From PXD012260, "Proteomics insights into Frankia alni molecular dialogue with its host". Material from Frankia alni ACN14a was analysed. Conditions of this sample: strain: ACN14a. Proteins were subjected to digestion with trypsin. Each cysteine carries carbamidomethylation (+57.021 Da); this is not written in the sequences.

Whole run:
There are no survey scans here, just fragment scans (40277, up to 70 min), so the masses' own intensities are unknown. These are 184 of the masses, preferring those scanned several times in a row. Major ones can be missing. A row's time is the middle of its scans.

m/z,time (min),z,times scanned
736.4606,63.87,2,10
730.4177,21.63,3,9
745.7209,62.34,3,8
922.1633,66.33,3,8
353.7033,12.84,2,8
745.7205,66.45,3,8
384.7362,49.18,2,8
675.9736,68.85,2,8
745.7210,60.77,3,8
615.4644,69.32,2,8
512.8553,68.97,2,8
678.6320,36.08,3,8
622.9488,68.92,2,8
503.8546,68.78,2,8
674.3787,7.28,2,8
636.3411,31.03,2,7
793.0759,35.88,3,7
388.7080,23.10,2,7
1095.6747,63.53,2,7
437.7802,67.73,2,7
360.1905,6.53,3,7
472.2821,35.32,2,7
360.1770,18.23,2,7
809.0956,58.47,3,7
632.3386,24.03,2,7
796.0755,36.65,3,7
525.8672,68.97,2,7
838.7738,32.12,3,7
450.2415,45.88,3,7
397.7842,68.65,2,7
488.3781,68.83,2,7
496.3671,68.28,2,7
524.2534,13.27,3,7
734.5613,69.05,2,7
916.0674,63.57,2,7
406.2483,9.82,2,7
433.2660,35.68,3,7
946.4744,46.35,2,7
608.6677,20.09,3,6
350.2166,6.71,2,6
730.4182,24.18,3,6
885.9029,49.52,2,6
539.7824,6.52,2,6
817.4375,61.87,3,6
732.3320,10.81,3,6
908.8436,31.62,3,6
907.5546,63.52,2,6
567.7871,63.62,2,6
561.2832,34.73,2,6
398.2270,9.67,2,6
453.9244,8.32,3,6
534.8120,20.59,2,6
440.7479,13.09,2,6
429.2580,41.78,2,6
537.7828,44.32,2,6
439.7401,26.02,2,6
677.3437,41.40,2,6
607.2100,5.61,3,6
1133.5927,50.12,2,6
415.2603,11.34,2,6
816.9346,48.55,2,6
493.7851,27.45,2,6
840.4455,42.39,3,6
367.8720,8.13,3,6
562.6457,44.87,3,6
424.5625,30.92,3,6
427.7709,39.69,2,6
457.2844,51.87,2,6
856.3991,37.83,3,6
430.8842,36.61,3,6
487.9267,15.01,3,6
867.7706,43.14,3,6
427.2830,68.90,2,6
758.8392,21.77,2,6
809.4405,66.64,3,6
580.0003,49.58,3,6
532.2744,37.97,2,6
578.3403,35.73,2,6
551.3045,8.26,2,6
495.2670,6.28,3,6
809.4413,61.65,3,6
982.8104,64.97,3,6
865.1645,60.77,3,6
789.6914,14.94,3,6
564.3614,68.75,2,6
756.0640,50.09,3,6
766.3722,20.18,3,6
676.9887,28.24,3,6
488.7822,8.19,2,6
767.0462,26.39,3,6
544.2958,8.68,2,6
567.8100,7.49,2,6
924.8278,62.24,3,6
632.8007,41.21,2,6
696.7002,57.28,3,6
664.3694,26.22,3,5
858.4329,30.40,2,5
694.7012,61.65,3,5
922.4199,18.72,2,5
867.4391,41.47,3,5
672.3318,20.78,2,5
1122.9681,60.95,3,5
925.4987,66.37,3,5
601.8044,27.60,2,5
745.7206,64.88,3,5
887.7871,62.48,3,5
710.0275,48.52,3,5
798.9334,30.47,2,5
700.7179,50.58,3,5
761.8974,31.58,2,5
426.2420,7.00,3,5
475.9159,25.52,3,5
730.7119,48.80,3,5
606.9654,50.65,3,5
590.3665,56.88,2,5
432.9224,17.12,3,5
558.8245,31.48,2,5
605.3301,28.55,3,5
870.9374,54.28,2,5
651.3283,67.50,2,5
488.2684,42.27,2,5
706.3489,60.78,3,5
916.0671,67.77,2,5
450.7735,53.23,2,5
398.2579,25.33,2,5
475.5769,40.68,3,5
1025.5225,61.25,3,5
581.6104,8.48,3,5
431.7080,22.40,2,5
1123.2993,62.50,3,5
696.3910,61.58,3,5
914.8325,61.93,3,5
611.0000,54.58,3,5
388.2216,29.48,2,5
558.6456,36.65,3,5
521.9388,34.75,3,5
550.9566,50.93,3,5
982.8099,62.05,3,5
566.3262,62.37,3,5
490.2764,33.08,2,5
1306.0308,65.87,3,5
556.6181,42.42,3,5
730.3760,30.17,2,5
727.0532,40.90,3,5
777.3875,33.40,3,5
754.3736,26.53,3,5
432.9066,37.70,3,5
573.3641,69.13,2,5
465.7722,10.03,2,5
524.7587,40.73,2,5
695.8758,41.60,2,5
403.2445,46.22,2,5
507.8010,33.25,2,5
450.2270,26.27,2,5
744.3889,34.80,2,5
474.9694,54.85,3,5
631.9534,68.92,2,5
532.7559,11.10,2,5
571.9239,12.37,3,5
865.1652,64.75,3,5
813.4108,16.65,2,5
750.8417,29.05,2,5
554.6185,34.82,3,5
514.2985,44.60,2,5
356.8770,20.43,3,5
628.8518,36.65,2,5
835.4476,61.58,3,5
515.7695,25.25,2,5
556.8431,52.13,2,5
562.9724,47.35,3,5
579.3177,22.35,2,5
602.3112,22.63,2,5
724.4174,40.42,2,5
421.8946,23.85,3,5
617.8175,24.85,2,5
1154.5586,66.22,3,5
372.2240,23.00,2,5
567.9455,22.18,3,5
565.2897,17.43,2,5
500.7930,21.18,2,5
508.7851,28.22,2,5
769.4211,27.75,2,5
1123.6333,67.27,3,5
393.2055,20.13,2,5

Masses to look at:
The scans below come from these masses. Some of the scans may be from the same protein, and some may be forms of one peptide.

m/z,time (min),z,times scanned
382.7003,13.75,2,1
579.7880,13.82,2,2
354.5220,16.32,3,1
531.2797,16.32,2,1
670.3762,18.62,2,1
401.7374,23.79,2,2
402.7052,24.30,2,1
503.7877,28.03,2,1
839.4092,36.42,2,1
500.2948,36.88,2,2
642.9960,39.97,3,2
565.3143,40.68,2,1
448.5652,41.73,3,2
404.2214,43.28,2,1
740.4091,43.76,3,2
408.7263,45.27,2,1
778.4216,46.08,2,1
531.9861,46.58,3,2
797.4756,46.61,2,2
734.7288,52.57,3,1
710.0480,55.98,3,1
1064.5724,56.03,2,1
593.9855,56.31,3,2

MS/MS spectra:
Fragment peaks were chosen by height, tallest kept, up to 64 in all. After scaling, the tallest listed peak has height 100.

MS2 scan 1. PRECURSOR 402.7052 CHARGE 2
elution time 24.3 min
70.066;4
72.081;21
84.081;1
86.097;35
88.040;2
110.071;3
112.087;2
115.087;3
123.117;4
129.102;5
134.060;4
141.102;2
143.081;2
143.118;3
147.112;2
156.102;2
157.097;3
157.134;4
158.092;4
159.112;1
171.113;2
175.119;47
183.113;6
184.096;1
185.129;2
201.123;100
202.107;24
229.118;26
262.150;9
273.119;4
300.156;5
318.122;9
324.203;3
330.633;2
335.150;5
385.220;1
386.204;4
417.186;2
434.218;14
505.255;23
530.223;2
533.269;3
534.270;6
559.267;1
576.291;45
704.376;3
First choice: DLAAVCR, probability 99%
Ions assigned:
| m/z | ion |
|---|---|
| 175.119 | y1 |
| 335.150 | y2 |
| 434.218 | y3 |
| 505.255 | y4 |
| 576.291 | y5 |
| 229.118 | b2 |
| 300.156 | b3 |
| 158.092 | y1-NH3 |
| 318.122 | y2-NH3 |
| 559.267 | y5-NH3 |
| 88.040 | a1 |
| 201.123 | a2 |
| 115.087 | internal AA-CO |
| 143.081 | internal AA |
| 143.118 | internal AV-CO |
| 157.134 | internal LA-CO |
| 171.113 | internal AV |
| 185.129 | internal LA |
| 72.081 | immonium V |
| 86.097 | immonium L/I |
| 112.087 | immonium R-NH3 |

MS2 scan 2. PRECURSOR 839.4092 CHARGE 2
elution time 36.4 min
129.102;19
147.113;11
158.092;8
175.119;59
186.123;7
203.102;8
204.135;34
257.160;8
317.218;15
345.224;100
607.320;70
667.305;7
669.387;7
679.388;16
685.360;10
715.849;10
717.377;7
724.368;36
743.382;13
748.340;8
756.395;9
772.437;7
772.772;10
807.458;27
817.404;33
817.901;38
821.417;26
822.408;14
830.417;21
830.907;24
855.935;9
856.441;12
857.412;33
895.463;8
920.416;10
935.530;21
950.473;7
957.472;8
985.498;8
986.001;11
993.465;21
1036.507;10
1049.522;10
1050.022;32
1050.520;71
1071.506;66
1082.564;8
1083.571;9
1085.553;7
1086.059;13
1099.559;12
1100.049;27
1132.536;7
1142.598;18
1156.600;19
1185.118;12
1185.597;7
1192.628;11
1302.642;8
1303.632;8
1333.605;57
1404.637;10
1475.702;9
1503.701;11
First choice: TEQGLRGDVDFDAVR, probability 99%
Ions assigned:
| m/z | ion |
|---|---|
| 175.119 | y1 |
| 345.224 | y3 |
| 607.320 | y5 |
| 821.417 | y7 |
| 993.465 | y9 |
| 724.368 | y13(2+) |
| 685.360 | b6 |
| 857.412 | b8 |
| 1071.506 | b10 |
| 1333.605 | b12 |
| 667.305 | b12(2+) |
| 1404.637 | b13 |
| 1503.701 | b14 |
| 158.092 | y1-NH3 |
| 257.160 | y2-NH3 |
| 1132.536 | y10-NH3 |
| 1302.642 | y12-NH3 |
| 715.849 | y13-NH3(2+) |
| 203.102 | a2 |
| 830.907 | prec-NH3(2+) |

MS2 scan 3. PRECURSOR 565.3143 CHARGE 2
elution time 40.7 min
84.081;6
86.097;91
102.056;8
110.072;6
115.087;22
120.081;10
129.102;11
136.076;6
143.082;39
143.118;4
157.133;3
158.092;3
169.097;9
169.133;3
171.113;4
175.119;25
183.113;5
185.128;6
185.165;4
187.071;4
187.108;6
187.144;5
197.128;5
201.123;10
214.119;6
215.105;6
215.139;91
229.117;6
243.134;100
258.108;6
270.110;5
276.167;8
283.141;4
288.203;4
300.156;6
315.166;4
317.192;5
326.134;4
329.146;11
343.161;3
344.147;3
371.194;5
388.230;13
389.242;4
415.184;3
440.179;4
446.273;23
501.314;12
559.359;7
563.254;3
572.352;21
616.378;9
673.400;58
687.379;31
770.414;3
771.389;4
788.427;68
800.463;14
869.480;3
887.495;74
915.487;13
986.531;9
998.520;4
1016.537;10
First choice: LEVDGGIGTIR, probability 99%
Ions assigned:
| m/z | ion |
|---|---|
| 175.119 | y1 |
| 288.203 | y2 |
| 446.273 | y4 |
| 559.359 | y5 |
| 616.378 | y6 |
| 673.400 | y7 |
| 788.427 | y8 |
| 887.495 | y9 |
| 1016.537 | y10 |
| 243.134 | b2 |
| 158.092 | y1-NH3 |
| 770.414 | y8-H2O |
| 869.480 | y9-H2O |
| 998.520 | y10-H2O |
| 215.139 | a2 |
| 143.118 | internal GI-CO |
| 171.113 | internal GI |
| 201.123 | internal EV-CO |
| 229.117 | internal EV |
| 326.134 | internal EVD-H2O |
| 343.161 | internal DGGI |
| 344.147 | internal EVD |
| 86.097 | immonium L/I |
| 102.056 | immonium E |
Likely interfering peptide: AAADLDALAAAR [z=2] - b2 143.082, b3 214.119, y3 317.192, b4 329.146, y4 388.230, y5 501.314, y6 572.352, y7 687.379, y8 800.463, y9 915.487, y10 986.531

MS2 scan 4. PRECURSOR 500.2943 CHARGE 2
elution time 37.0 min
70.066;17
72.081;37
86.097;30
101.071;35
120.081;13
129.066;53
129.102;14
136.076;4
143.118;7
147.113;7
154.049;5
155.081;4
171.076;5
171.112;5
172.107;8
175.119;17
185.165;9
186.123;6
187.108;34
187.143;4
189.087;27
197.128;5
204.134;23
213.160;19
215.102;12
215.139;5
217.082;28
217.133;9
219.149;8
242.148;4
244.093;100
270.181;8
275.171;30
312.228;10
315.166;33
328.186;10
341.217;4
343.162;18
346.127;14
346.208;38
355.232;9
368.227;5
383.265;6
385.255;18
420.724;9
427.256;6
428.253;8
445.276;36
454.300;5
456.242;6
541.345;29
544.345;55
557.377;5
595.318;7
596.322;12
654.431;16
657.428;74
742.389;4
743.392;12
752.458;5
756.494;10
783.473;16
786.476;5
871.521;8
First choice: GADVLVVAAGK, probability 99%
Ions assigned:
| m/z | ion |
|---|---|
| 147.113 | y1 |
| 204.134 | y2 |
| 275.171 | y3 |
| 346.208 | y4 |
| 445.276 | y5 |
| 544.345 | y6 |
| 657.428 | y7 |
| 756.494 | y8 |
| 871.521 | y9 |
| 129.066 | b2 |
| 244.093 | b3 |
| 343.162 | b4 |
| 456.242 | b5 |
| 129.102 | y1-H2O |
| 186.123 | y2-H2O |
| 187.108 | y2-NH3 |
| 428.253 | y5-NH3 |
| 427.256 | y9-H2O(2+) |
| 101.071 | a2 |
| 315.166 | a4 |
| 143.118 | internal VA-CO |
| 171.112 | internal VA |
| 185.165 | internal VL-CO |
| 213.160 | internal VL |
| 215.102 | internal DV |
| 242.148 | internal VAA |
| 270.181 | internal VVA |
| 312.228 | internal VLV |
| 328.186 | internal DVL |
| 341.217 | internal VVAA |
| 383.265 | internal LVVA |
| 72.081 | immonium V |
| 86.097 | immonium L/I |

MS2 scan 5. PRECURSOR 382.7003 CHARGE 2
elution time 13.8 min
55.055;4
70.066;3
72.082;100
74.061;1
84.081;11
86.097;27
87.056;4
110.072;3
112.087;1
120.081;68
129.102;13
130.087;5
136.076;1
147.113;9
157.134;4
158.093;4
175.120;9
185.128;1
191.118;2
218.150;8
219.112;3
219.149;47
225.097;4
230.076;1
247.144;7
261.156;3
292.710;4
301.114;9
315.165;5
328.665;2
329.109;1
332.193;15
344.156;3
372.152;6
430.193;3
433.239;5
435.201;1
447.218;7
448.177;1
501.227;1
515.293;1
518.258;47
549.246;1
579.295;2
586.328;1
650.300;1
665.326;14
First choice: VFADNAK, probability 99%
Ions assigned:
| m/z | ion |
|---|---|
| 147.113 | y1 |
| 218.150 | y2 |
| 332.193 | y3 |
| 447.218 | y4 |
| 518.258 | y5 |
| 665.326 | y6 |
| 247.144 | b2 |
| 129.102 | y1-H2O |
| 130.087 | y1-NH3 |
| 315.165 | y3-NH3 |
| 430.193 | y4-NH3 |
| 501.227 | y5-NH3 |
| 219.149 | a2 |
| 191.118 | internal FA-CO |
| 219.112 | internal FA |
| 230.076 | internal DN |
| 301.114 | internal ADN |
| 372.152 | internal ADNA |
| 72.082 | immonium V |
| 84.081 | immonium K-NH3 |
| 87.056 | immonium N |
| 120.081 | immonium F |

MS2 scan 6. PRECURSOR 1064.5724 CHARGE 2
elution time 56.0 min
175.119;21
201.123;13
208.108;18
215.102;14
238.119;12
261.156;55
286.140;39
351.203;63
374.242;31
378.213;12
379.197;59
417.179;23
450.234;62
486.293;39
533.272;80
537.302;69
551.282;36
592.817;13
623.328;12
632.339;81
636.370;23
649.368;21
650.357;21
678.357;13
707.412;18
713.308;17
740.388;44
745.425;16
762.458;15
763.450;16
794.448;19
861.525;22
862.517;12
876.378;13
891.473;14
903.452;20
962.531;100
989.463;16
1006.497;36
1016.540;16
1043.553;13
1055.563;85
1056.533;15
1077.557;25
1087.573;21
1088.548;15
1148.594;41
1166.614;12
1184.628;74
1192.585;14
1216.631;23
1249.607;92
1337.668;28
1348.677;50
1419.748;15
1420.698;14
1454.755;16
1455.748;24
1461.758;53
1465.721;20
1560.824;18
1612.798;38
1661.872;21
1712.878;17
First choice: QPGLATVLVGDDPASAVYIGGK, probability 99%
Ions assigned:
| m/z | ion |
|---|---|
| 261.156 | y3 |
| 374.242 | y4 |
| 537.302 | y5 |
| 636.370 | y6 |
| 707.412 | y7 |
| 794.448 | y8 |
| 962.531 | y10 |
| 1077.557 | y11 |
| 1192.585 | y12 |
| 1249.607 | y13 |
| 1348.677 | y14 |
| 1461.758 | y15 |
| 1560.824 | y16 |
| 1661.872 | y17 |
| 1166.614 | b12 |
| 208.108 | b2-H2O |
| 378.213 | b4-H2O |
| 379.197 | b4-NH3 |
| 450.234 | b5-NH3 |
| 551.282 | b6-NH3 |
| 649.368 | b7-H2O |
| 650.357 | b7-NH3 |
| 762.458 | b8-H2O |
| 861.525 | b9-H2O |
| 1148.594 | b12-H2O |
| 1055.563 | prec-H2O(2+) |
| 201.123 | internal TV |
Likely interfering peptide: DLAQHIAAADPLYVTADQIPNEVLEAERK [z=3] - y5 632.339, b6 678.357, y6 745.425, b9 891.473, b10 1006.497, y9 1087.573, y10 1184.628, b12 1216.631, y15 1712.878

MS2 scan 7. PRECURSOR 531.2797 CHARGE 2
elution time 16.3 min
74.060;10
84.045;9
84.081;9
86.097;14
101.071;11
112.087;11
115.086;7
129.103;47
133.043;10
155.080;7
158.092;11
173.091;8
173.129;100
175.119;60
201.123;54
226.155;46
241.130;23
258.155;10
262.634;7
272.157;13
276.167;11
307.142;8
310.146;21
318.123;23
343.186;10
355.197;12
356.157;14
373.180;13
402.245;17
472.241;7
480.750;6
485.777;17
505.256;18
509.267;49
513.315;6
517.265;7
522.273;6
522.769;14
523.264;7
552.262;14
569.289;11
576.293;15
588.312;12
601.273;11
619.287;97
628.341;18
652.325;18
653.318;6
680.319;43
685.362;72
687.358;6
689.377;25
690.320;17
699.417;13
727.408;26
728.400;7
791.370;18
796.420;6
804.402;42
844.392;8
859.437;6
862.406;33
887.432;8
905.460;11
Compared with scan 1, this peptide measures about 257.15 Da heavier. The peaks in common include that scan's y1, y4 and y5.
First choice: TRDLAAVCR, probability 99%
Ions assigned:
| m/z | ion |
|---|---|
| 175.119 | y1 |
| 505.256 | y4 |
| 576.293 | y5 |
| 689.377 | y6 |
| 804.402 | y7 |
| 480.750 | y8(2+) |
| 258.155 | b2 |
| 373.180 | b3 |
| 628.341 | b6 |
| 727.408 | b7 |
| 887.432 | b8 |
| 158.092 | y1-NH3 |
| 318.123 | y2-NH3 |
| 472.241 | y8-NH3(2+) |
| 241.130 | b2-NH3 |
| 356.157 | b3-NH3 |
| 355.197 | b7-H2O(2+) |
| 74.060 | a1 |
| 699.417 | a7 |
| 522.273 | prec-H2O(2+) |
| 522.769 | prec-NH3(2+) |
| 86.097 | immonium L/I |
| 112.087 | immonium R-NH3 |
| 133.043 | immonium C(cam) |
Likely interfering peptide: SLATAPGGTCK [z=2] - b2 201.123, y2 307.142, y6 619.287, y7 690.320, y8 791.370, y9 862.406

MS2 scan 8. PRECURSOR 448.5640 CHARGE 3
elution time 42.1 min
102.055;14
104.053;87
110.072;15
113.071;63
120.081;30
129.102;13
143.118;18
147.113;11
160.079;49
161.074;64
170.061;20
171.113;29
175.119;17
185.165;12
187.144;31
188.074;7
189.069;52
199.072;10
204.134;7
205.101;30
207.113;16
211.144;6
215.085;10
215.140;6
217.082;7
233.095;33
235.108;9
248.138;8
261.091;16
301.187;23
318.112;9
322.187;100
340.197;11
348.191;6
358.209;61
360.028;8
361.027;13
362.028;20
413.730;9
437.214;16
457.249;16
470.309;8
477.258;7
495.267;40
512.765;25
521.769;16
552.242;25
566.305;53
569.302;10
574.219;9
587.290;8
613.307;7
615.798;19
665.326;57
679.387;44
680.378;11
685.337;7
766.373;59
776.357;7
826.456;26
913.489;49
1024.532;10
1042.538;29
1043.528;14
First choice: IGMESFLAHGPGK, probability 99%
Ions assigned:
| m/z | ion |
|---|---|
| 147.113 | y1 |
| 204.134 | y2 |
| 301.187 | y3 |
| 358.209 | y4 |
| 495.267 | y5 |
| 248.138 | y5(2+) |
| 566.305 | y6 |
| 679.387 | y7 |
| 340.197 | y7(2+) |
| 826.456 | y8 |
| 413.730 | y8(2+) |
| 913.489 | y9 |
| 457.249 | y9(2+) |
| 1042.538 | y10 |
| 521.769 | y10(2+) |
| 587.290 | y11(2+) |
| 615.798 | y12(2+) |
| 171.113 | b2 |
| 129.102 | y1-H2O |
| 512.765 | y10-H2O(2+) |
| 143.118 | a2 |
| 161.074 | internal GM-CO |
| 189.069 | internal GM |
| 199.072 | internal ES-H2O |
| 207.113 | internal SF-CO |
| 217.082 | internal ES |
| 233.095 | internal ME-CO |
| 235.108 | internal SF |
| 261.091 | internal ME |
| 318.112 | internal GME |
| 322.187 | internal LAH |
| 348.191 | internal SFL |
| 102.055 | immonium E |
| 104.053 | immonium M |
| 110.072 | immonium H |
| 120.081 | immonium F |

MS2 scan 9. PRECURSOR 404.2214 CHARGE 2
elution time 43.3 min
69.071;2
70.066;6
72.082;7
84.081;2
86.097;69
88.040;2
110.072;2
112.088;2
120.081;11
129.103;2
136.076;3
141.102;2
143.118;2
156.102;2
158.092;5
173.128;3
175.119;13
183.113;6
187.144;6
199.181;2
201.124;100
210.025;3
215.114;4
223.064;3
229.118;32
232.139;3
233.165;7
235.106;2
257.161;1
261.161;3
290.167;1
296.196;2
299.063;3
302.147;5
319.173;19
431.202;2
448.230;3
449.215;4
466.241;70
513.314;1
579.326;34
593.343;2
First choice: DLIFSGR, probability 99%
Ions assigned:
| m/z | ion |
|---|---|
| 175.119 | y1 |
| 232.139 | y2 |
| 319.173 | y3 |
| 466.241 | y4 |
| 579.326 | y5 |
| 290.167 | y5(2+) |
| 229.118 | b2 |
| 158.092 | y1-NH3 |
| 215.114 | y2-NH3 |
| 302.147 | y3-NH3 |
| 448.230 | y4-H2O |
| 449.215 | y4-NH3 |
| 88.040 | a1 |
| 201.124 | a2 |
| 233.165 | internal IF-CO |
| 235.106 | internal FS |
| 261.161 | internal IF |
| 86.097 | immonium L/I |
| 112.088 | immonium R-NH3 |
| 120.081 | immonium F |

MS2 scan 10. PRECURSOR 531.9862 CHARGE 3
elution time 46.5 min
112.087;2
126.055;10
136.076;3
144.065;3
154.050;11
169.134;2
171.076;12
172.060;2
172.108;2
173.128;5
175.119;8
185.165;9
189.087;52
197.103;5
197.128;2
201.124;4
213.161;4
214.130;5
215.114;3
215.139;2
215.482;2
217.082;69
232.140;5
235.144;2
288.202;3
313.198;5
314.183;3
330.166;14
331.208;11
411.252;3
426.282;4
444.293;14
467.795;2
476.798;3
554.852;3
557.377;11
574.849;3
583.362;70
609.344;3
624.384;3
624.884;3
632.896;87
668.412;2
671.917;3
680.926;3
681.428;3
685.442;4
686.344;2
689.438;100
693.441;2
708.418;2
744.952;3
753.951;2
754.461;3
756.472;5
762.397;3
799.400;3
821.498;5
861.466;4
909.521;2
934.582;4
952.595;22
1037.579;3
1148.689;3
First choice: SELVGRPVAQLLVGR, probability 99%
Ions assigned:
| m/z | ion |
|---|---|
| 175.119 | y1 |
| 232.140 | y2 |
| 331.208 | y3 |
| 444.293 | y4 |
| 557.377 | y5 |
| 685.442 | y6 |
| 756.472 | y7 |
| 952.595 | y9 |
| 476.798 | y9(2+) |
| 554.852 | y10(2+) |
| 583.362 | y11(2+) |
| 632.896 | y12(2+) |
| 689.438 | y13(2+) |
| 217.082 | b2 |
| 330.166 | b3 |
| 909.521 | b9 |
| 1037.579 | b10 |
| 214.130 | y2-H2O |
| 215.114 | y2-NH3 |
| 313.198 | y3-H2O |
| 314.183 | y3-NH3 |
| 426.282 | y4-H2O |
| 668.412 | y6-NH3 |
| 1148.689 | y11-NH3 |
| 574.849 | y11-NH3(2+) |
| 624.384 | y12-NH3(2+) |
| 680.926 | y13-NH3(2+) |
| 744.952 | y14-H2O(2+) |
| 189.087 | a2 |
| 169.134 | internal PV-CO |
| 185.165 | internal LV-CO |
| 197.128 | internal PV |
| 213.161 | internal LV |
| 112.087 | immonium R-NH3 |
| 624.884 | y12-NH3(2+) M+1 |
| 681.428 | y13-NH3(2+) M+1 |

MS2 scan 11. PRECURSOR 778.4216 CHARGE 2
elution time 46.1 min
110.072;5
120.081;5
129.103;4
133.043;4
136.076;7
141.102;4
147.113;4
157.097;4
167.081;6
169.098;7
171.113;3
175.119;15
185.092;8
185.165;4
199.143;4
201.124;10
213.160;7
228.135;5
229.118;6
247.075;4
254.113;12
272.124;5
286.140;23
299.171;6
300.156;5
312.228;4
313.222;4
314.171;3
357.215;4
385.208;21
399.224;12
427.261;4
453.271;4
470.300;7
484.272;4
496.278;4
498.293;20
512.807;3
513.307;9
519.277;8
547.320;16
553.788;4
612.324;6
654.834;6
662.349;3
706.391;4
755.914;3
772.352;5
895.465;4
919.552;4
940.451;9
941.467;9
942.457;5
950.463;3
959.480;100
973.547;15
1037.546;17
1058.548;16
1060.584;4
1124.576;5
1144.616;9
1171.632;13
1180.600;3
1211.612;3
First choice: ADVVLVPAEDGTITR, probability 99%
Ions assigned:
| m/z | ion |
|---|---|
| 175.119 | y1 |
| 547.320 | y5 |
| 662.349 | y6 |
| 959.480 | y9 |
| 1058.548 | y10 |
| 1171.632 | y11 |
| 286.140 | b3 |
| 385.208 | b4 |
| 498.293 | b5 |
| 941.467 | y9-H2O |
| 942.457 | y9-NH3 |
| 357.215 | a4 |
| 470.300 | a5 |
| 141.102 | internal PA-CO |
| 169.098 | internal PA |
| 185.165 | internal VL-CO |
| 199.143 | internal VV |
| 213.160 | internal VL |
| 312.228 | internal VVL |
| 314.171 | internal DVV |

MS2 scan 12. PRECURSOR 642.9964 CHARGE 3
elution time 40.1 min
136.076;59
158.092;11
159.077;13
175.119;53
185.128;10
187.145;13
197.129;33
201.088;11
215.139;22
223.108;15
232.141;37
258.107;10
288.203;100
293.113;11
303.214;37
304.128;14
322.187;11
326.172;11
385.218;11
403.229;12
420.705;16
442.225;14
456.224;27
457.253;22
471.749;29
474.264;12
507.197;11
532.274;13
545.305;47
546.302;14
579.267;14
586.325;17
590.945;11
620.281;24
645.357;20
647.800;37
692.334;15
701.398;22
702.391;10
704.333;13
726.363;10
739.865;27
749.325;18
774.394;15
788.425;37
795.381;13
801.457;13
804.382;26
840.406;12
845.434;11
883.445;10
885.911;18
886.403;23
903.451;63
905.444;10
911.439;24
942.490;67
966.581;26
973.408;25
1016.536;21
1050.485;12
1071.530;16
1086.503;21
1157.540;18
First choice: LDRPPM[+15.9949]NALDSGVAADLR, probability 99%
Ions assigned:
| m/z | ion |
|---|---|
| 175.119 | y1 |
| 288.203 | y2 |
| 403.229 | y3 |
| 474.264 | y4 |
| 545.305 | y5 |
| 701.398 | y7 |
| 788.425 | y8 |
| 903.451 | y9 |
| 1016.536 | y10 |
| 385.218 | b3 |
| 726.363 | b6 |
| 840.406 | b7 |
| 420.705 | b7(2+) |
| 911.439 | b8 |
| 456.224 | b8(2+) |
| 158.092 | y1-NH3 |
| 883.445 | a8 |
| 258.107 | internal AAD |
Likely interfering peptide: ASYEALHALSHELCDGR [z=3] - b2 159.077, y2 232.141, y4 507.197, y5 620.281, y6 749.325, y9 1086.503, y10 1157.540

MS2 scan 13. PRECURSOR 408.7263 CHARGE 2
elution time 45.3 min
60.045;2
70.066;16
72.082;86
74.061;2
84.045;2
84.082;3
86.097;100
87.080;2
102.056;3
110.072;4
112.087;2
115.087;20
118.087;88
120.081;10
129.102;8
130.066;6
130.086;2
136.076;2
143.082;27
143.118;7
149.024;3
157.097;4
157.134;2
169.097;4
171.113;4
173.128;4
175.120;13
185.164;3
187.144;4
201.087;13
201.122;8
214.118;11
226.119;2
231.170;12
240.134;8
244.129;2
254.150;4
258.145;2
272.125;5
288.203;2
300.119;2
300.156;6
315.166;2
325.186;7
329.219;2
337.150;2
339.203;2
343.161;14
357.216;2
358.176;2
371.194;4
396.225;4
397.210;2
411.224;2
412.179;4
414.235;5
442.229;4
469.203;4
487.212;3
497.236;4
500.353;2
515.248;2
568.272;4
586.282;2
First choice: AAAEVGSLV, probability 99%
Ions assigned:
| m/z | ion |
|---|---|
| 118.087 | y1 |
| 231.170 | y2 |
| 143.082 | b2 |
| 214.118 | b3 |
| 343.161 | b4 |
| 442.229 | b5 |
| 586.282 | b7 |
| 357.216 | y4-H2O |
| 568.272 | b7-H2O |
| 115.087 | a2 |
| 315.166 | a4 |
| 414.235 | a5 |
| 129.102 | internal VG-CO |
| 157.097 | internal VG |
| 173.128 | internal SL-CO |
| 201.087 | internal AE |
| 201.122 | internal SL |
| 226.119 | internal VGS-H2O |
| 240.134 | internal GSL-H2O |
| 244.129 | internal VGS |
| 258.145 | internal GSL |
| 272.125 | internal AAE |
| 300.156 | internal AEV |
| 371.194 | internal AAEV |
| 60.045 | immonium S |
| 72.082 | immonium V |
| 84.045 | immonium E-H2O |
| 86.097 | immonium L/I |
| 102.056 | immonium E |

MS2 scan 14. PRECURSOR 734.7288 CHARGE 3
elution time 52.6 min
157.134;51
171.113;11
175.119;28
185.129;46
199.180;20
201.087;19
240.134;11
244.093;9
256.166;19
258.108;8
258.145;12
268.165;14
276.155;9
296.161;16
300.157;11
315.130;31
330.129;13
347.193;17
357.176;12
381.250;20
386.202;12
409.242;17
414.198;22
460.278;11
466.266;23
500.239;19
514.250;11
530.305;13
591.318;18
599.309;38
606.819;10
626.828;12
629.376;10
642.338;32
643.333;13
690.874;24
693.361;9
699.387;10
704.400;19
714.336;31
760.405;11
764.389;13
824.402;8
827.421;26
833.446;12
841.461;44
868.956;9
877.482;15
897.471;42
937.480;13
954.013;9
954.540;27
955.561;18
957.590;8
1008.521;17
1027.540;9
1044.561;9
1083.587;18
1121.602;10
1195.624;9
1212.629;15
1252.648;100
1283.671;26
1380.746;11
First choice: [-17.0265]-QAIIGADAVKPGATVIDVGMHR, probability 99%
Ions assigned:
| m/z | ion |
|---|---|
| 175.119 | y1 |
| 500.239 | y4 |
| 599.309 | y5 |
| 300.157 | y5(2+) |
| 714.336 | y6 |
| 827.421 | y7 |
| 1027.540 | y9 |
| 1252.648 | y12 |
| 626.828 | y12(2+) |
| 1380.746 | y13 |
| 690.874 | y13(2+) |
| 833.446 | y16(2+) |
| 868.956 | y17(2+) |
| 897.471 | y18(2+) |
| 954.013 | y19(2+) |
| 296.161 | b3 |
| 409.242 | b4 |
| 466.266 | b5 |
| 268.165 | a3 |
| 381.250 | a4 |
| 244.093 | internal GAD |
| 258.108 | internal ADA |
| 315.130 | internal GADA |
| 357.176 | internal IGAD |

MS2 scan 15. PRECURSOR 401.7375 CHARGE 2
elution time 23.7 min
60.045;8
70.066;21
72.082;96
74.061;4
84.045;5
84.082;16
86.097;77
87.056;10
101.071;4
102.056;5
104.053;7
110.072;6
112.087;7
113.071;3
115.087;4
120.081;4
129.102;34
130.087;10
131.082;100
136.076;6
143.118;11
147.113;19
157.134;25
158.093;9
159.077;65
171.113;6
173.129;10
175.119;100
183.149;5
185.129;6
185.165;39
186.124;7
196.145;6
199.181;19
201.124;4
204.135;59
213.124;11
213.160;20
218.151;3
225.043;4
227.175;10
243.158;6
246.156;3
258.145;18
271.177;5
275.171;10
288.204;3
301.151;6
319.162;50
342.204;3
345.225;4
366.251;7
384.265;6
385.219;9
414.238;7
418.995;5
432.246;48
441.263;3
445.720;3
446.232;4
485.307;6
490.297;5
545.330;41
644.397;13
First choice: SAVIIDGK, probability 99%
Ions assigned:
| m/z | ion |
|---|---|
| 147.113 | y1 |
| 204.135 | y2 |
| 319.162 | y3 |
| 432.246 | y4 |
| 545.330 | y5 |
| 644.397 | y6 |
| 159.077 | b2 |
| 258.145 | b3 |
| 129.102 | y1-H2O |
| 130.087 | y1-NH3 |
| 186.124 | y2-H2O |
| 301.151 | y3-H2O |
| 414.238 | y4-H2O |
| 60.045 | a1 |
| 131.082 | a2 |
| 143.118 | internal AV-CO |
| 171.113 | internal AV |
| 185.165 | internal VI-CO |
| 199.181 | internal II-CO |
| 213.160 | internal VI |
| 227.175 | internal II |
| 342.204 | internal IID |
| 72.082 | immonium V |
| 84.082 | immonium K-NH3 |
| 86.097 | immonium L/I |

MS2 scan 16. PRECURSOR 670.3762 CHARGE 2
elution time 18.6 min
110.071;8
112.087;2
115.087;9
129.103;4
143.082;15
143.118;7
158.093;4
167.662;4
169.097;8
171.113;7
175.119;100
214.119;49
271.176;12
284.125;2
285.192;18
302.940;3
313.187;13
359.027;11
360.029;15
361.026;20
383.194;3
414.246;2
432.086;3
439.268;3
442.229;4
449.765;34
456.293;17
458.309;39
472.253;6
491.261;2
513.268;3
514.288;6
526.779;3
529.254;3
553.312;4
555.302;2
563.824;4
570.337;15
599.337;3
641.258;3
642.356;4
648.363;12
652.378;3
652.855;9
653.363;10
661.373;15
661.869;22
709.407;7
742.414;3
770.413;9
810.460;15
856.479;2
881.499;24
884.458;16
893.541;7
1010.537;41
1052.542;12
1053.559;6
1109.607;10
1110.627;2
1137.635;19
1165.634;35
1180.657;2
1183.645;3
First choice: AAAVEATRNPAIR, probability 99%
Ions assigned:
| m/z | ion |
|---|---|
| 175.119 | y1 |
| 456.293 | y4 |
| 570.337 | y5 |
| 414.246 | y7(2+) |
| 449.765 | y8(2+) |
| 514.288 | y9(2+) |
| 563.824 | y10(2+) |
| 599.337 | y11(2+) |
| 143.082 | b2 |
| 214.119 | b3 |
| 313.187 | b4 |
| 442.229 | b5 |
| 513.268 | b6 |
| 770.413 | b8 |
| 884.458 | b9 |
| 491.261 | b10(2+) |
| 1052.542 | b11 |
| 526.779 | b11(2+) |
| 1165.634 | b12 |
| 158.093 | y1-NH3 |
| 271.176 | y2-NH3 |
| 439.268 | y4-NH3 |
| 553.312 | y5-NH3 |
| 709.407 | y6-NH3 |
| 810.460 | y7-NH3 |
| 881.499 | y8-NH3 |
| 1010.537 | y9-NH3 |
| 1109.607 | y10-NH3 |
| 555.302 | y10-NH3(2+) |
| 1180.657 | y11-NH3 |
| 115.087 | a2 |
| 285.192 | a4 |
| 1137.635 | a12 |
| 661.373 | prec-H2O(2+) |
| 661.869 | prec-NH3(2+) |
| 143.118 | internal AV-CO |
| 169.097 | internal PA |
| 171.113 | internal AV |
| 112.087 | immonium R-NH3 |

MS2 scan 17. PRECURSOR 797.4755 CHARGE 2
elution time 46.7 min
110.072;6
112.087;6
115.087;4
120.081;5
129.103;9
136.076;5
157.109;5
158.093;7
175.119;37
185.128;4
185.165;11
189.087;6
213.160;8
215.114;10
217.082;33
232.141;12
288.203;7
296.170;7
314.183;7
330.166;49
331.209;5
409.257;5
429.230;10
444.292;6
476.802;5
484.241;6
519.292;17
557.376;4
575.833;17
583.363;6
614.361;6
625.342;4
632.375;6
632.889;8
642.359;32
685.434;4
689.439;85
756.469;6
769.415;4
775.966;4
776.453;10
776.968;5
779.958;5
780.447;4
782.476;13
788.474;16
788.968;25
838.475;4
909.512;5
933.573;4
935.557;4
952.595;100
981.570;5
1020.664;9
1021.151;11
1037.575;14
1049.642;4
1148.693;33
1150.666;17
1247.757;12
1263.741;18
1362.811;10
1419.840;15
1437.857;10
Same neutral mass as scan 10, in a different charge state and at about the same time. Shared peaks include that scan's y5, y6, y7, y9, y9(2+), y11(2+), y12(2+) and y13(2+).
First choice: SELVGRPVAQLLVGR, probability 99%
Ions assigned:
| m/z | ion |
|---|---|
| 175.119 | y1 |
| 232.141 | y2 |
| 331.209 | y3 |
| 444.292 | y4 |
| 557.376 | y5 |
| 685.434 | y6 |
| 756.469 | y7 |
| 952.595 | y9 |
| 476.802 | y9(2+) |
| 583.363 | y11(2+) |
| 632.889 | y12(2+) |
| 689.439 | y13(2+) |
| 217.082 | b2 |
| 330.166 | b3 |
| 429.230 | b4 |
| 642.359 | b6 |
| 838.475 | b8 |
| 909.512 | b9 |
| 1037.575 | b10 |
| 519.292 | b10(2+) |
| 1150.666 | b11 |
| 575.833 | b11(2+) |
| 1263.741 | b12 |
| 632.375 | b12(2+) |
| 1362.811 | b13 |
| 1419.840 | b14 |
| 157.109 | y1-H2O |
| 158.093 | y1-NH3 |
| 215.114 | y2-NH3 |
| 314.183 | y3-NH3 |
| 1148.693 | y11-NH3 |
| 1247.757 | y12-NH3 |
| 189.087 | a2 |
| 614.361 | a6 |
| 788.474 | prec-H2O(2+) |
| 788.968 | prec-NH3(2+) |
| 185.165 | internal LV-CO |
| 213.160 | internal LV |
| 112.087 | immonium R-NH3 |

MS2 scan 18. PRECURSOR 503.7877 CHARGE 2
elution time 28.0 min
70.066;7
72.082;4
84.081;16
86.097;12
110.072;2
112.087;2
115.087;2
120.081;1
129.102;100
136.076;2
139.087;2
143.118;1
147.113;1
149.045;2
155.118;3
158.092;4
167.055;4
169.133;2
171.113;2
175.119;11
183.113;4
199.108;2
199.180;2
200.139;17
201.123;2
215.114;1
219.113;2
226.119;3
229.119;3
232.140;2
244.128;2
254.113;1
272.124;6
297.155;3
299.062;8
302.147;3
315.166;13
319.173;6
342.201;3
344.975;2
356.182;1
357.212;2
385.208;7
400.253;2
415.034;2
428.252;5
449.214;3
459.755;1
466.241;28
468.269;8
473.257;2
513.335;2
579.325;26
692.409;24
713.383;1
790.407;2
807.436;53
Relative to scan 9, this peptide measures about 199.13 Da heavier. Shared peaks include scan 9's y1, y2, y3, y4 and y5. Shifted by that mass: that scan's b2 to 428.252 (b4 here).
First choice: AKDLIFSGR, probability 99%
Ions assigned:
| m/z | ion |
|---|---|
| 175.119 | y1 |
| 232.140 | y2 |
| 319.173 | y3 |
| 466.241 | y4 |
| 579.325 | y5 |
| 692.409 | y6 |
| 807.436 | y7 |
| 468.269 | y8(2+) |
| 200.139 | b2 |
| 315.166 | b3 |
| 428.252 | b4 |
| 158.092 | y1-NH3 |
| 215.114 | y2-NH3 |
| 302.147 | y3-NH3 |
| 449.214 | y4-NH3 |
| 790.407 | y7-NH3 |
| 459.755 | y8-NH3(2+) |
| 183.113 | b2-NH3 |
| 297.155 | b3-H2O |
| 400.253 | a4 |
| 201.123 | internal DL-CO |
| 229.119 | internal DL |
| 244.128 | internal KD |
| 342.201 | internal DLI |
| 357.212 | internal KDL |
| 84.081 | immonium K-NH3 |
| 86.097 | immonium L/I |
| 112.087 | immonium R-NH3 |
| 120.081 | immonium F |

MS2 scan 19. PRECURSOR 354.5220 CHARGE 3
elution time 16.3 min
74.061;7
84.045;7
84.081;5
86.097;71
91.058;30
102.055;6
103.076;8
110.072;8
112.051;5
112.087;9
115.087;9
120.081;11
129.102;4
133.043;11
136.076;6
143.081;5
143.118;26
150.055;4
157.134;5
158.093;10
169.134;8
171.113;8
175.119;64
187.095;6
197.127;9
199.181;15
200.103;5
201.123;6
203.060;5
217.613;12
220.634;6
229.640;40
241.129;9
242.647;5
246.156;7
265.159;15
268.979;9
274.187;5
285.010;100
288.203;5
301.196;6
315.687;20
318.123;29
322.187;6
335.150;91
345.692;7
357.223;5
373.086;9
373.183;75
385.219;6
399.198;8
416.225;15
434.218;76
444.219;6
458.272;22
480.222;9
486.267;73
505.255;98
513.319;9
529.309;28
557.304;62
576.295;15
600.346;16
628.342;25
The same neutral mass as scan 7, in a different charge state and at about the same time. Recurring here: that scan's b3, b6, y1, y4 and y5.
First choice: TRDLAAVCR, probability 99%
Ions assigned:
| m/z | ion |
|---|---|
| 175.119 | y1 |
| 335.150 | y2 |
| 434.218 | y3 |
| 217.613 | y3(2+) |
| 505.255 | y4 |
| 576.295 | y5 |
| 373.183 | b3 |
| 187.095 | b3(2+) |
| 486.267 | b4 |
| 557.304 | b5 |
| 628.342 | b6 |
| 444.219 | b8(2+) |
| 158.093 | y1-NH3 |
| 318.123 | y2-NH3 |
| 241.129 | b2-NH3 |
| 74.061 | a1 |
| 458.272 | a4 |
| 529.309 | a5 |
| 600.346 | a6 |
| 115.087 | internal AA-CO |
| 143.081 | internal AA |
| 143.118 | internal AV-CO |
| 171.113 | internal AV |
| 385.219 | internal RDL |
| 86.097 | immonium L/I |
| 112.087 | immonium R-NH3 |
| 133.043 | immonium C(cam) |

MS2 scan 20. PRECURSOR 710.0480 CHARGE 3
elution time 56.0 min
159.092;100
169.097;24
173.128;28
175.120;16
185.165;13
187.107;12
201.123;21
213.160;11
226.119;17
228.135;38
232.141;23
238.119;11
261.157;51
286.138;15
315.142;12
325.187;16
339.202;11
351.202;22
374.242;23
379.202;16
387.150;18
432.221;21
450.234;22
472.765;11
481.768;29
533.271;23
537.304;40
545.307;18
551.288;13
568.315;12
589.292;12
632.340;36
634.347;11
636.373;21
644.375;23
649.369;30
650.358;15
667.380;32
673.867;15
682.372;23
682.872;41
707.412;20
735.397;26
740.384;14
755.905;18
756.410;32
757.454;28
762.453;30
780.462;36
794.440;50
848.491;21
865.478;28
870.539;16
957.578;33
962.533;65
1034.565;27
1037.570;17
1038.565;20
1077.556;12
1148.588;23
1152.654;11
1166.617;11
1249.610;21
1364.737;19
Same neutral mass as scan 6, in a different charge state and at about the same time. Recurring here: scan 6's y4, y5, y6, y7, y8, y10, y11 and y13.
First choice: QPGLATVLVGDDPASAVYIGGK, probability 99%
Ions assigned:
| m/z | ion |
|---|---|
| 261.157 | y3 |
| 374.242 | y4 |
| 537.304 | y5 |
| 636.373 | y6 |
| 707.412 | y7 |
| 794.440 | y8 |
| 865.478 | y9 |
| 962.533 | y10 |
| 481.768 | y10(2+) |
| 1077.556 | y11 |
| 1249.610 | y13 |
| 226.119 | b2 |
| 568.315 | b6 |
| 667.380 | b7 |
| 780.462 | b8 |
| 1166.617 | b12 |
| 187.107 | y2-NH3 |
| 472.765 | y10-H2O(2+) |
| 379.202 | b4-NH3 |
| 450.234 | b5-NH3 |
| 551.288 | b6-NH3 |
| 649.369 | b7-H2O |
| 650.358 | b7-NH3 |
| 762.453 | b8-H2O |
| 1034.565 | b11-NH3 |
| 1148.588 | b12-H2O |
| 169.097 | internal PA |
| 173.128 | internal TV-CO |
| 185.165 | internal VL-CO |
| 201.123 | internal TV |
| 213.160 | internal VL |
| 228.135 | internal IGG |
| 339.202 | internal PGLA |
| 387.150 | internal VGDD |

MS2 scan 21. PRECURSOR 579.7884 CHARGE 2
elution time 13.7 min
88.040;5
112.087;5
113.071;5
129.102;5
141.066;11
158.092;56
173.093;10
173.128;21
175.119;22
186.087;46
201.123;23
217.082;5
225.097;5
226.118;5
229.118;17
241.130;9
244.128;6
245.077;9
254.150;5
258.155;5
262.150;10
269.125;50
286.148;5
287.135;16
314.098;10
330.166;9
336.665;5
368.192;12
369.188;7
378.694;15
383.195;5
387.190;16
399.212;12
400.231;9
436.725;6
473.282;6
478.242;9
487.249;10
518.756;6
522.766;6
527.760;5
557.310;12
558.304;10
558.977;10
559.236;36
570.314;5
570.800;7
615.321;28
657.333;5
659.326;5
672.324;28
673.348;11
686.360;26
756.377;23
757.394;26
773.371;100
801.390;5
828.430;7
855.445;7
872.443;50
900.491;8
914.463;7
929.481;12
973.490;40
First choice: NATVTICHSR, probability 99%
Ions assigned:
| m/z | ion |
|---|---|
| 175.119 | y1 |
| 262.150 | y2 |
| 399.212 | y3 |
| 559.236 | y4 |
| 672.324 | y5 |
| 336.665 | y5(2+) |
| 773.371 | y6 |
| 387.190 | y6(2+) |
| 872.443 | y7 |
| 436.725 | y7(2+) |
| 973.490 | y8 |
| 522.766 | y9(2+) |
| 186.087 | b2 |
| 287.135 | b3 |
| 487.249 | b5 |
| 478.242 | y8-H2O(2+) |
| 269.125 | b3-H2O |
| 368.192 | b4-H2O |
| 158.092 | a2 |
| 173.093 | internal AT |
| 173.128 | internal TV-CO |
| 201.123 | internal TV |
| 225.097 | internal HS |
| 112.087 | immonium R-NH3 |

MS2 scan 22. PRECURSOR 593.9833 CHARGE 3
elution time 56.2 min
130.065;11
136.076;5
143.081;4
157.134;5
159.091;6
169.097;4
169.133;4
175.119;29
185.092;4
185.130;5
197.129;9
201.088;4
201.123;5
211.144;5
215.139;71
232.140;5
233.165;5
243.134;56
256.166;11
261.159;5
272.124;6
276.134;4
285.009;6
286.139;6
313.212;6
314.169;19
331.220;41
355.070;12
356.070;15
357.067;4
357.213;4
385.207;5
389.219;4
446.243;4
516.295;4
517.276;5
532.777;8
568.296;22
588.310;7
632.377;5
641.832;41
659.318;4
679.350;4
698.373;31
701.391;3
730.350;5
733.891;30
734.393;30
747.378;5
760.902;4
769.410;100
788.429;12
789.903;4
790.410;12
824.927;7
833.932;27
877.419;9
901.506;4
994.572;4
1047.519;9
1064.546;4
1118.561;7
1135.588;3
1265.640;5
First choice: LEAALFAGLFATEDRR, probability 99%
Ions assigned:
| m/z | ion |
|---|---|
| 175.119 | y1 |
| 331.220 | y2 |
| 446.243 | y3 |
| 747.378 | y6 |
| 1064.546 | y9 |
| 532.777 | y9(2+) |
| 1135.588 | y10 |
| 568.296 | y10(2+) |
| 641.832 | y11(2+) |
| 698.373 | y12(2+) |
| 733.891 | y13(2+) |
| 769.410 | y14(2+) |
| 833.932 | y15(2+) |
| 243.134 | b2 |
| 314.169 | b3 |
| 385.207 | b4 |
| 313.212 | y2-H2O |
| 730.350 | y6-NH3 |
| 877.419 | y7-NH3 |
| 1047.519 | y9-NH3 |
| 1118.561 | y10-NH3 |
| 760.902 | y14-NH3(2+) |
| 824.927 | y15-H2O(2+) |
| 215.139 | a2 |
| 357.213 | a4 |
| 588.310 | prec-NH3(3+) |
| 143.081 | internal AA |
| 157.134 | internal AL-CO |
| 185.130 | internal AL |
| 201.088 | internal EA |
| 233.165 | internal LF-CO |
| 256.166 | internal AAL |
| 261.159 | internal LF |
| 272.124 | internal EAA |
| 276.134 | internal FAG |
| 389.219 | internal LFAG |
| 734.393 | y13(2+) M+1 |

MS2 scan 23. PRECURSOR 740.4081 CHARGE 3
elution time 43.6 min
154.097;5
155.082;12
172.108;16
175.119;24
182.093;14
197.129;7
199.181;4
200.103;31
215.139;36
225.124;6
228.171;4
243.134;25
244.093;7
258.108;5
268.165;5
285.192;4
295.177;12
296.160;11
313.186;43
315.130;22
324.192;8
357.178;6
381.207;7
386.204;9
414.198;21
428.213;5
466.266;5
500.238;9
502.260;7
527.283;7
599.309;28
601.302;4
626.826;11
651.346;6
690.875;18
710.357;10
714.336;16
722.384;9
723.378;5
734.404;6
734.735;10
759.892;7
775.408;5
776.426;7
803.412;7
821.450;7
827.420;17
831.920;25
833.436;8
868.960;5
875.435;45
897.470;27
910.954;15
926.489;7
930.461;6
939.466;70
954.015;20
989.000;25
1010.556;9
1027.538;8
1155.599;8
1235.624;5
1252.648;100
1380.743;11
Compared with scan 14, the neutral mass is about 17.04 Da heavier. The peaks in common include that scan's y12, y12(2+), y13, y13(2+), y16(2+), y17(2+), y18(2+) and y19(2+).
First choice: QAIIGADAVKPGATVIDVGMHR, probability 90%
Ions assigned:
| m/z | ion |
|---|---|
| 175.119 | y1 |
| 500.238 | y4 |
| 599.309 | y5 |
| 714.336 | y6 |
| 827.420 | y7 |
| 926.489 | y8 |
| 1027.538 | y9 |
| 1155.599 | y11 |
| 1252.648 | y12 |
| 626.826 | y12(2+) |
| 1380.743 | y13 |
| 690.875 | y13(2+) |
| 833.436 | y16(2+) |
| 868.960 | y17(2+) |
| 897.470 | y18(2+) |
| 954.015 | y19(2+) |
| 1010.556 | y20(2+) |
| 200.103 | b2 |
| 313.186 | b3 |
| 1235.624 | y12-NH3 |
| 182.093 | b2-H2O |
| 295.177 | b3-H2O |
| 296.160 | b3-NH3 |
| 466.266 | b5-NH3 |
| 651.346 | b7-H2O |
| 722.384 | b8-H2O |
| 821.450 | b9-H2O |
| 172.108 | a2 |
| 285.192 | a3 |
| 734.404 | prec-H2O(3+) |
| 734.735 | prec-NH3(3+) |
| 155.082 | internal PG |
| 228.171 | internal VK |
| 244.093 | internal GAD |
| 258.108 | internal ADA |
| 315.130 | internal GADA |
| 357.178 | internal IGAD |

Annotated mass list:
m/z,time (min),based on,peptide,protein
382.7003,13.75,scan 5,VFADNAK,echA
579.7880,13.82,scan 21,NATVTICHSR,folD2
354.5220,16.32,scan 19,TRDLAAVCR,folD2
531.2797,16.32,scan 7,TRDLAAVCR,folD2
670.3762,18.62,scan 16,AAAVEATRNPAIR,echA
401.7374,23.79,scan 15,SAVIIDGK,folD2
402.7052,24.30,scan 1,DLAAVCR,folD2
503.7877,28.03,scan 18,AKDLIFSGR,echA
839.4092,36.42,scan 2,TEQGLRGDVDFDAVR,folD2
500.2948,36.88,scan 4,GADVLVVAAGK,folD2
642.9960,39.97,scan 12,LDRPPM[+15.9949]NALDSGVAADLR,echA
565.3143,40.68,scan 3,LEVDGGIGTIR,echA
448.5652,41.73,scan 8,IGMESFLAHGPGK,echA
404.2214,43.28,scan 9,DLIFSGR,echA
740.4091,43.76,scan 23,QAIIGADAVKPGATVIDVGMHR,folD2
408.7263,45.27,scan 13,AAAEVGSLV,folD2
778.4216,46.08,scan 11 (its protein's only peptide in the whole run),ADVVLVPAEDGTITR,Methyltransferase type 11 domain-containing protein (Q0RD37) (rests on one peptide)
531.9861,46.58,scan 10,SELVGRPVAQLLVGR,folD2
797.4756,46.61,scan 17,SELVGRPVAQLLVGR,folD2
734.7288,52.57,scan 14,[-17.0265]-QAIIGADAVKPGATVIDVGMHR,folD2
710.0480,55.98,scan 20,QPGLATVLVGDDPASAVYIGGK,folD2
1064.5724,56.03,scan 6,QPGLATVLVGDDPASAVYIGGK,folD2
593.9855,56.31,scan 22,LEAALFAGLFATEDRR,echA

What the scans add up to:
- Scans 1, 2, 4, 6, 7, 10, 13, 14, 15, 17, 19, 20, 21 and 23: 10 peptides of Bifunctional protein FolD 2 (folD2, Q0RI14). These scans cover residues 2-9, 33-54, 168-249 and 280-288 of its 288 residues.
- Scans 3, 5, 8, 9, 12, 16, 18 and 22: 8 peptides of enoyl-CoA hydratase (echA, Q0RDG2). These scans cover residues 6-47, 119-125, 154-162 and 224-252 of its 258 residues.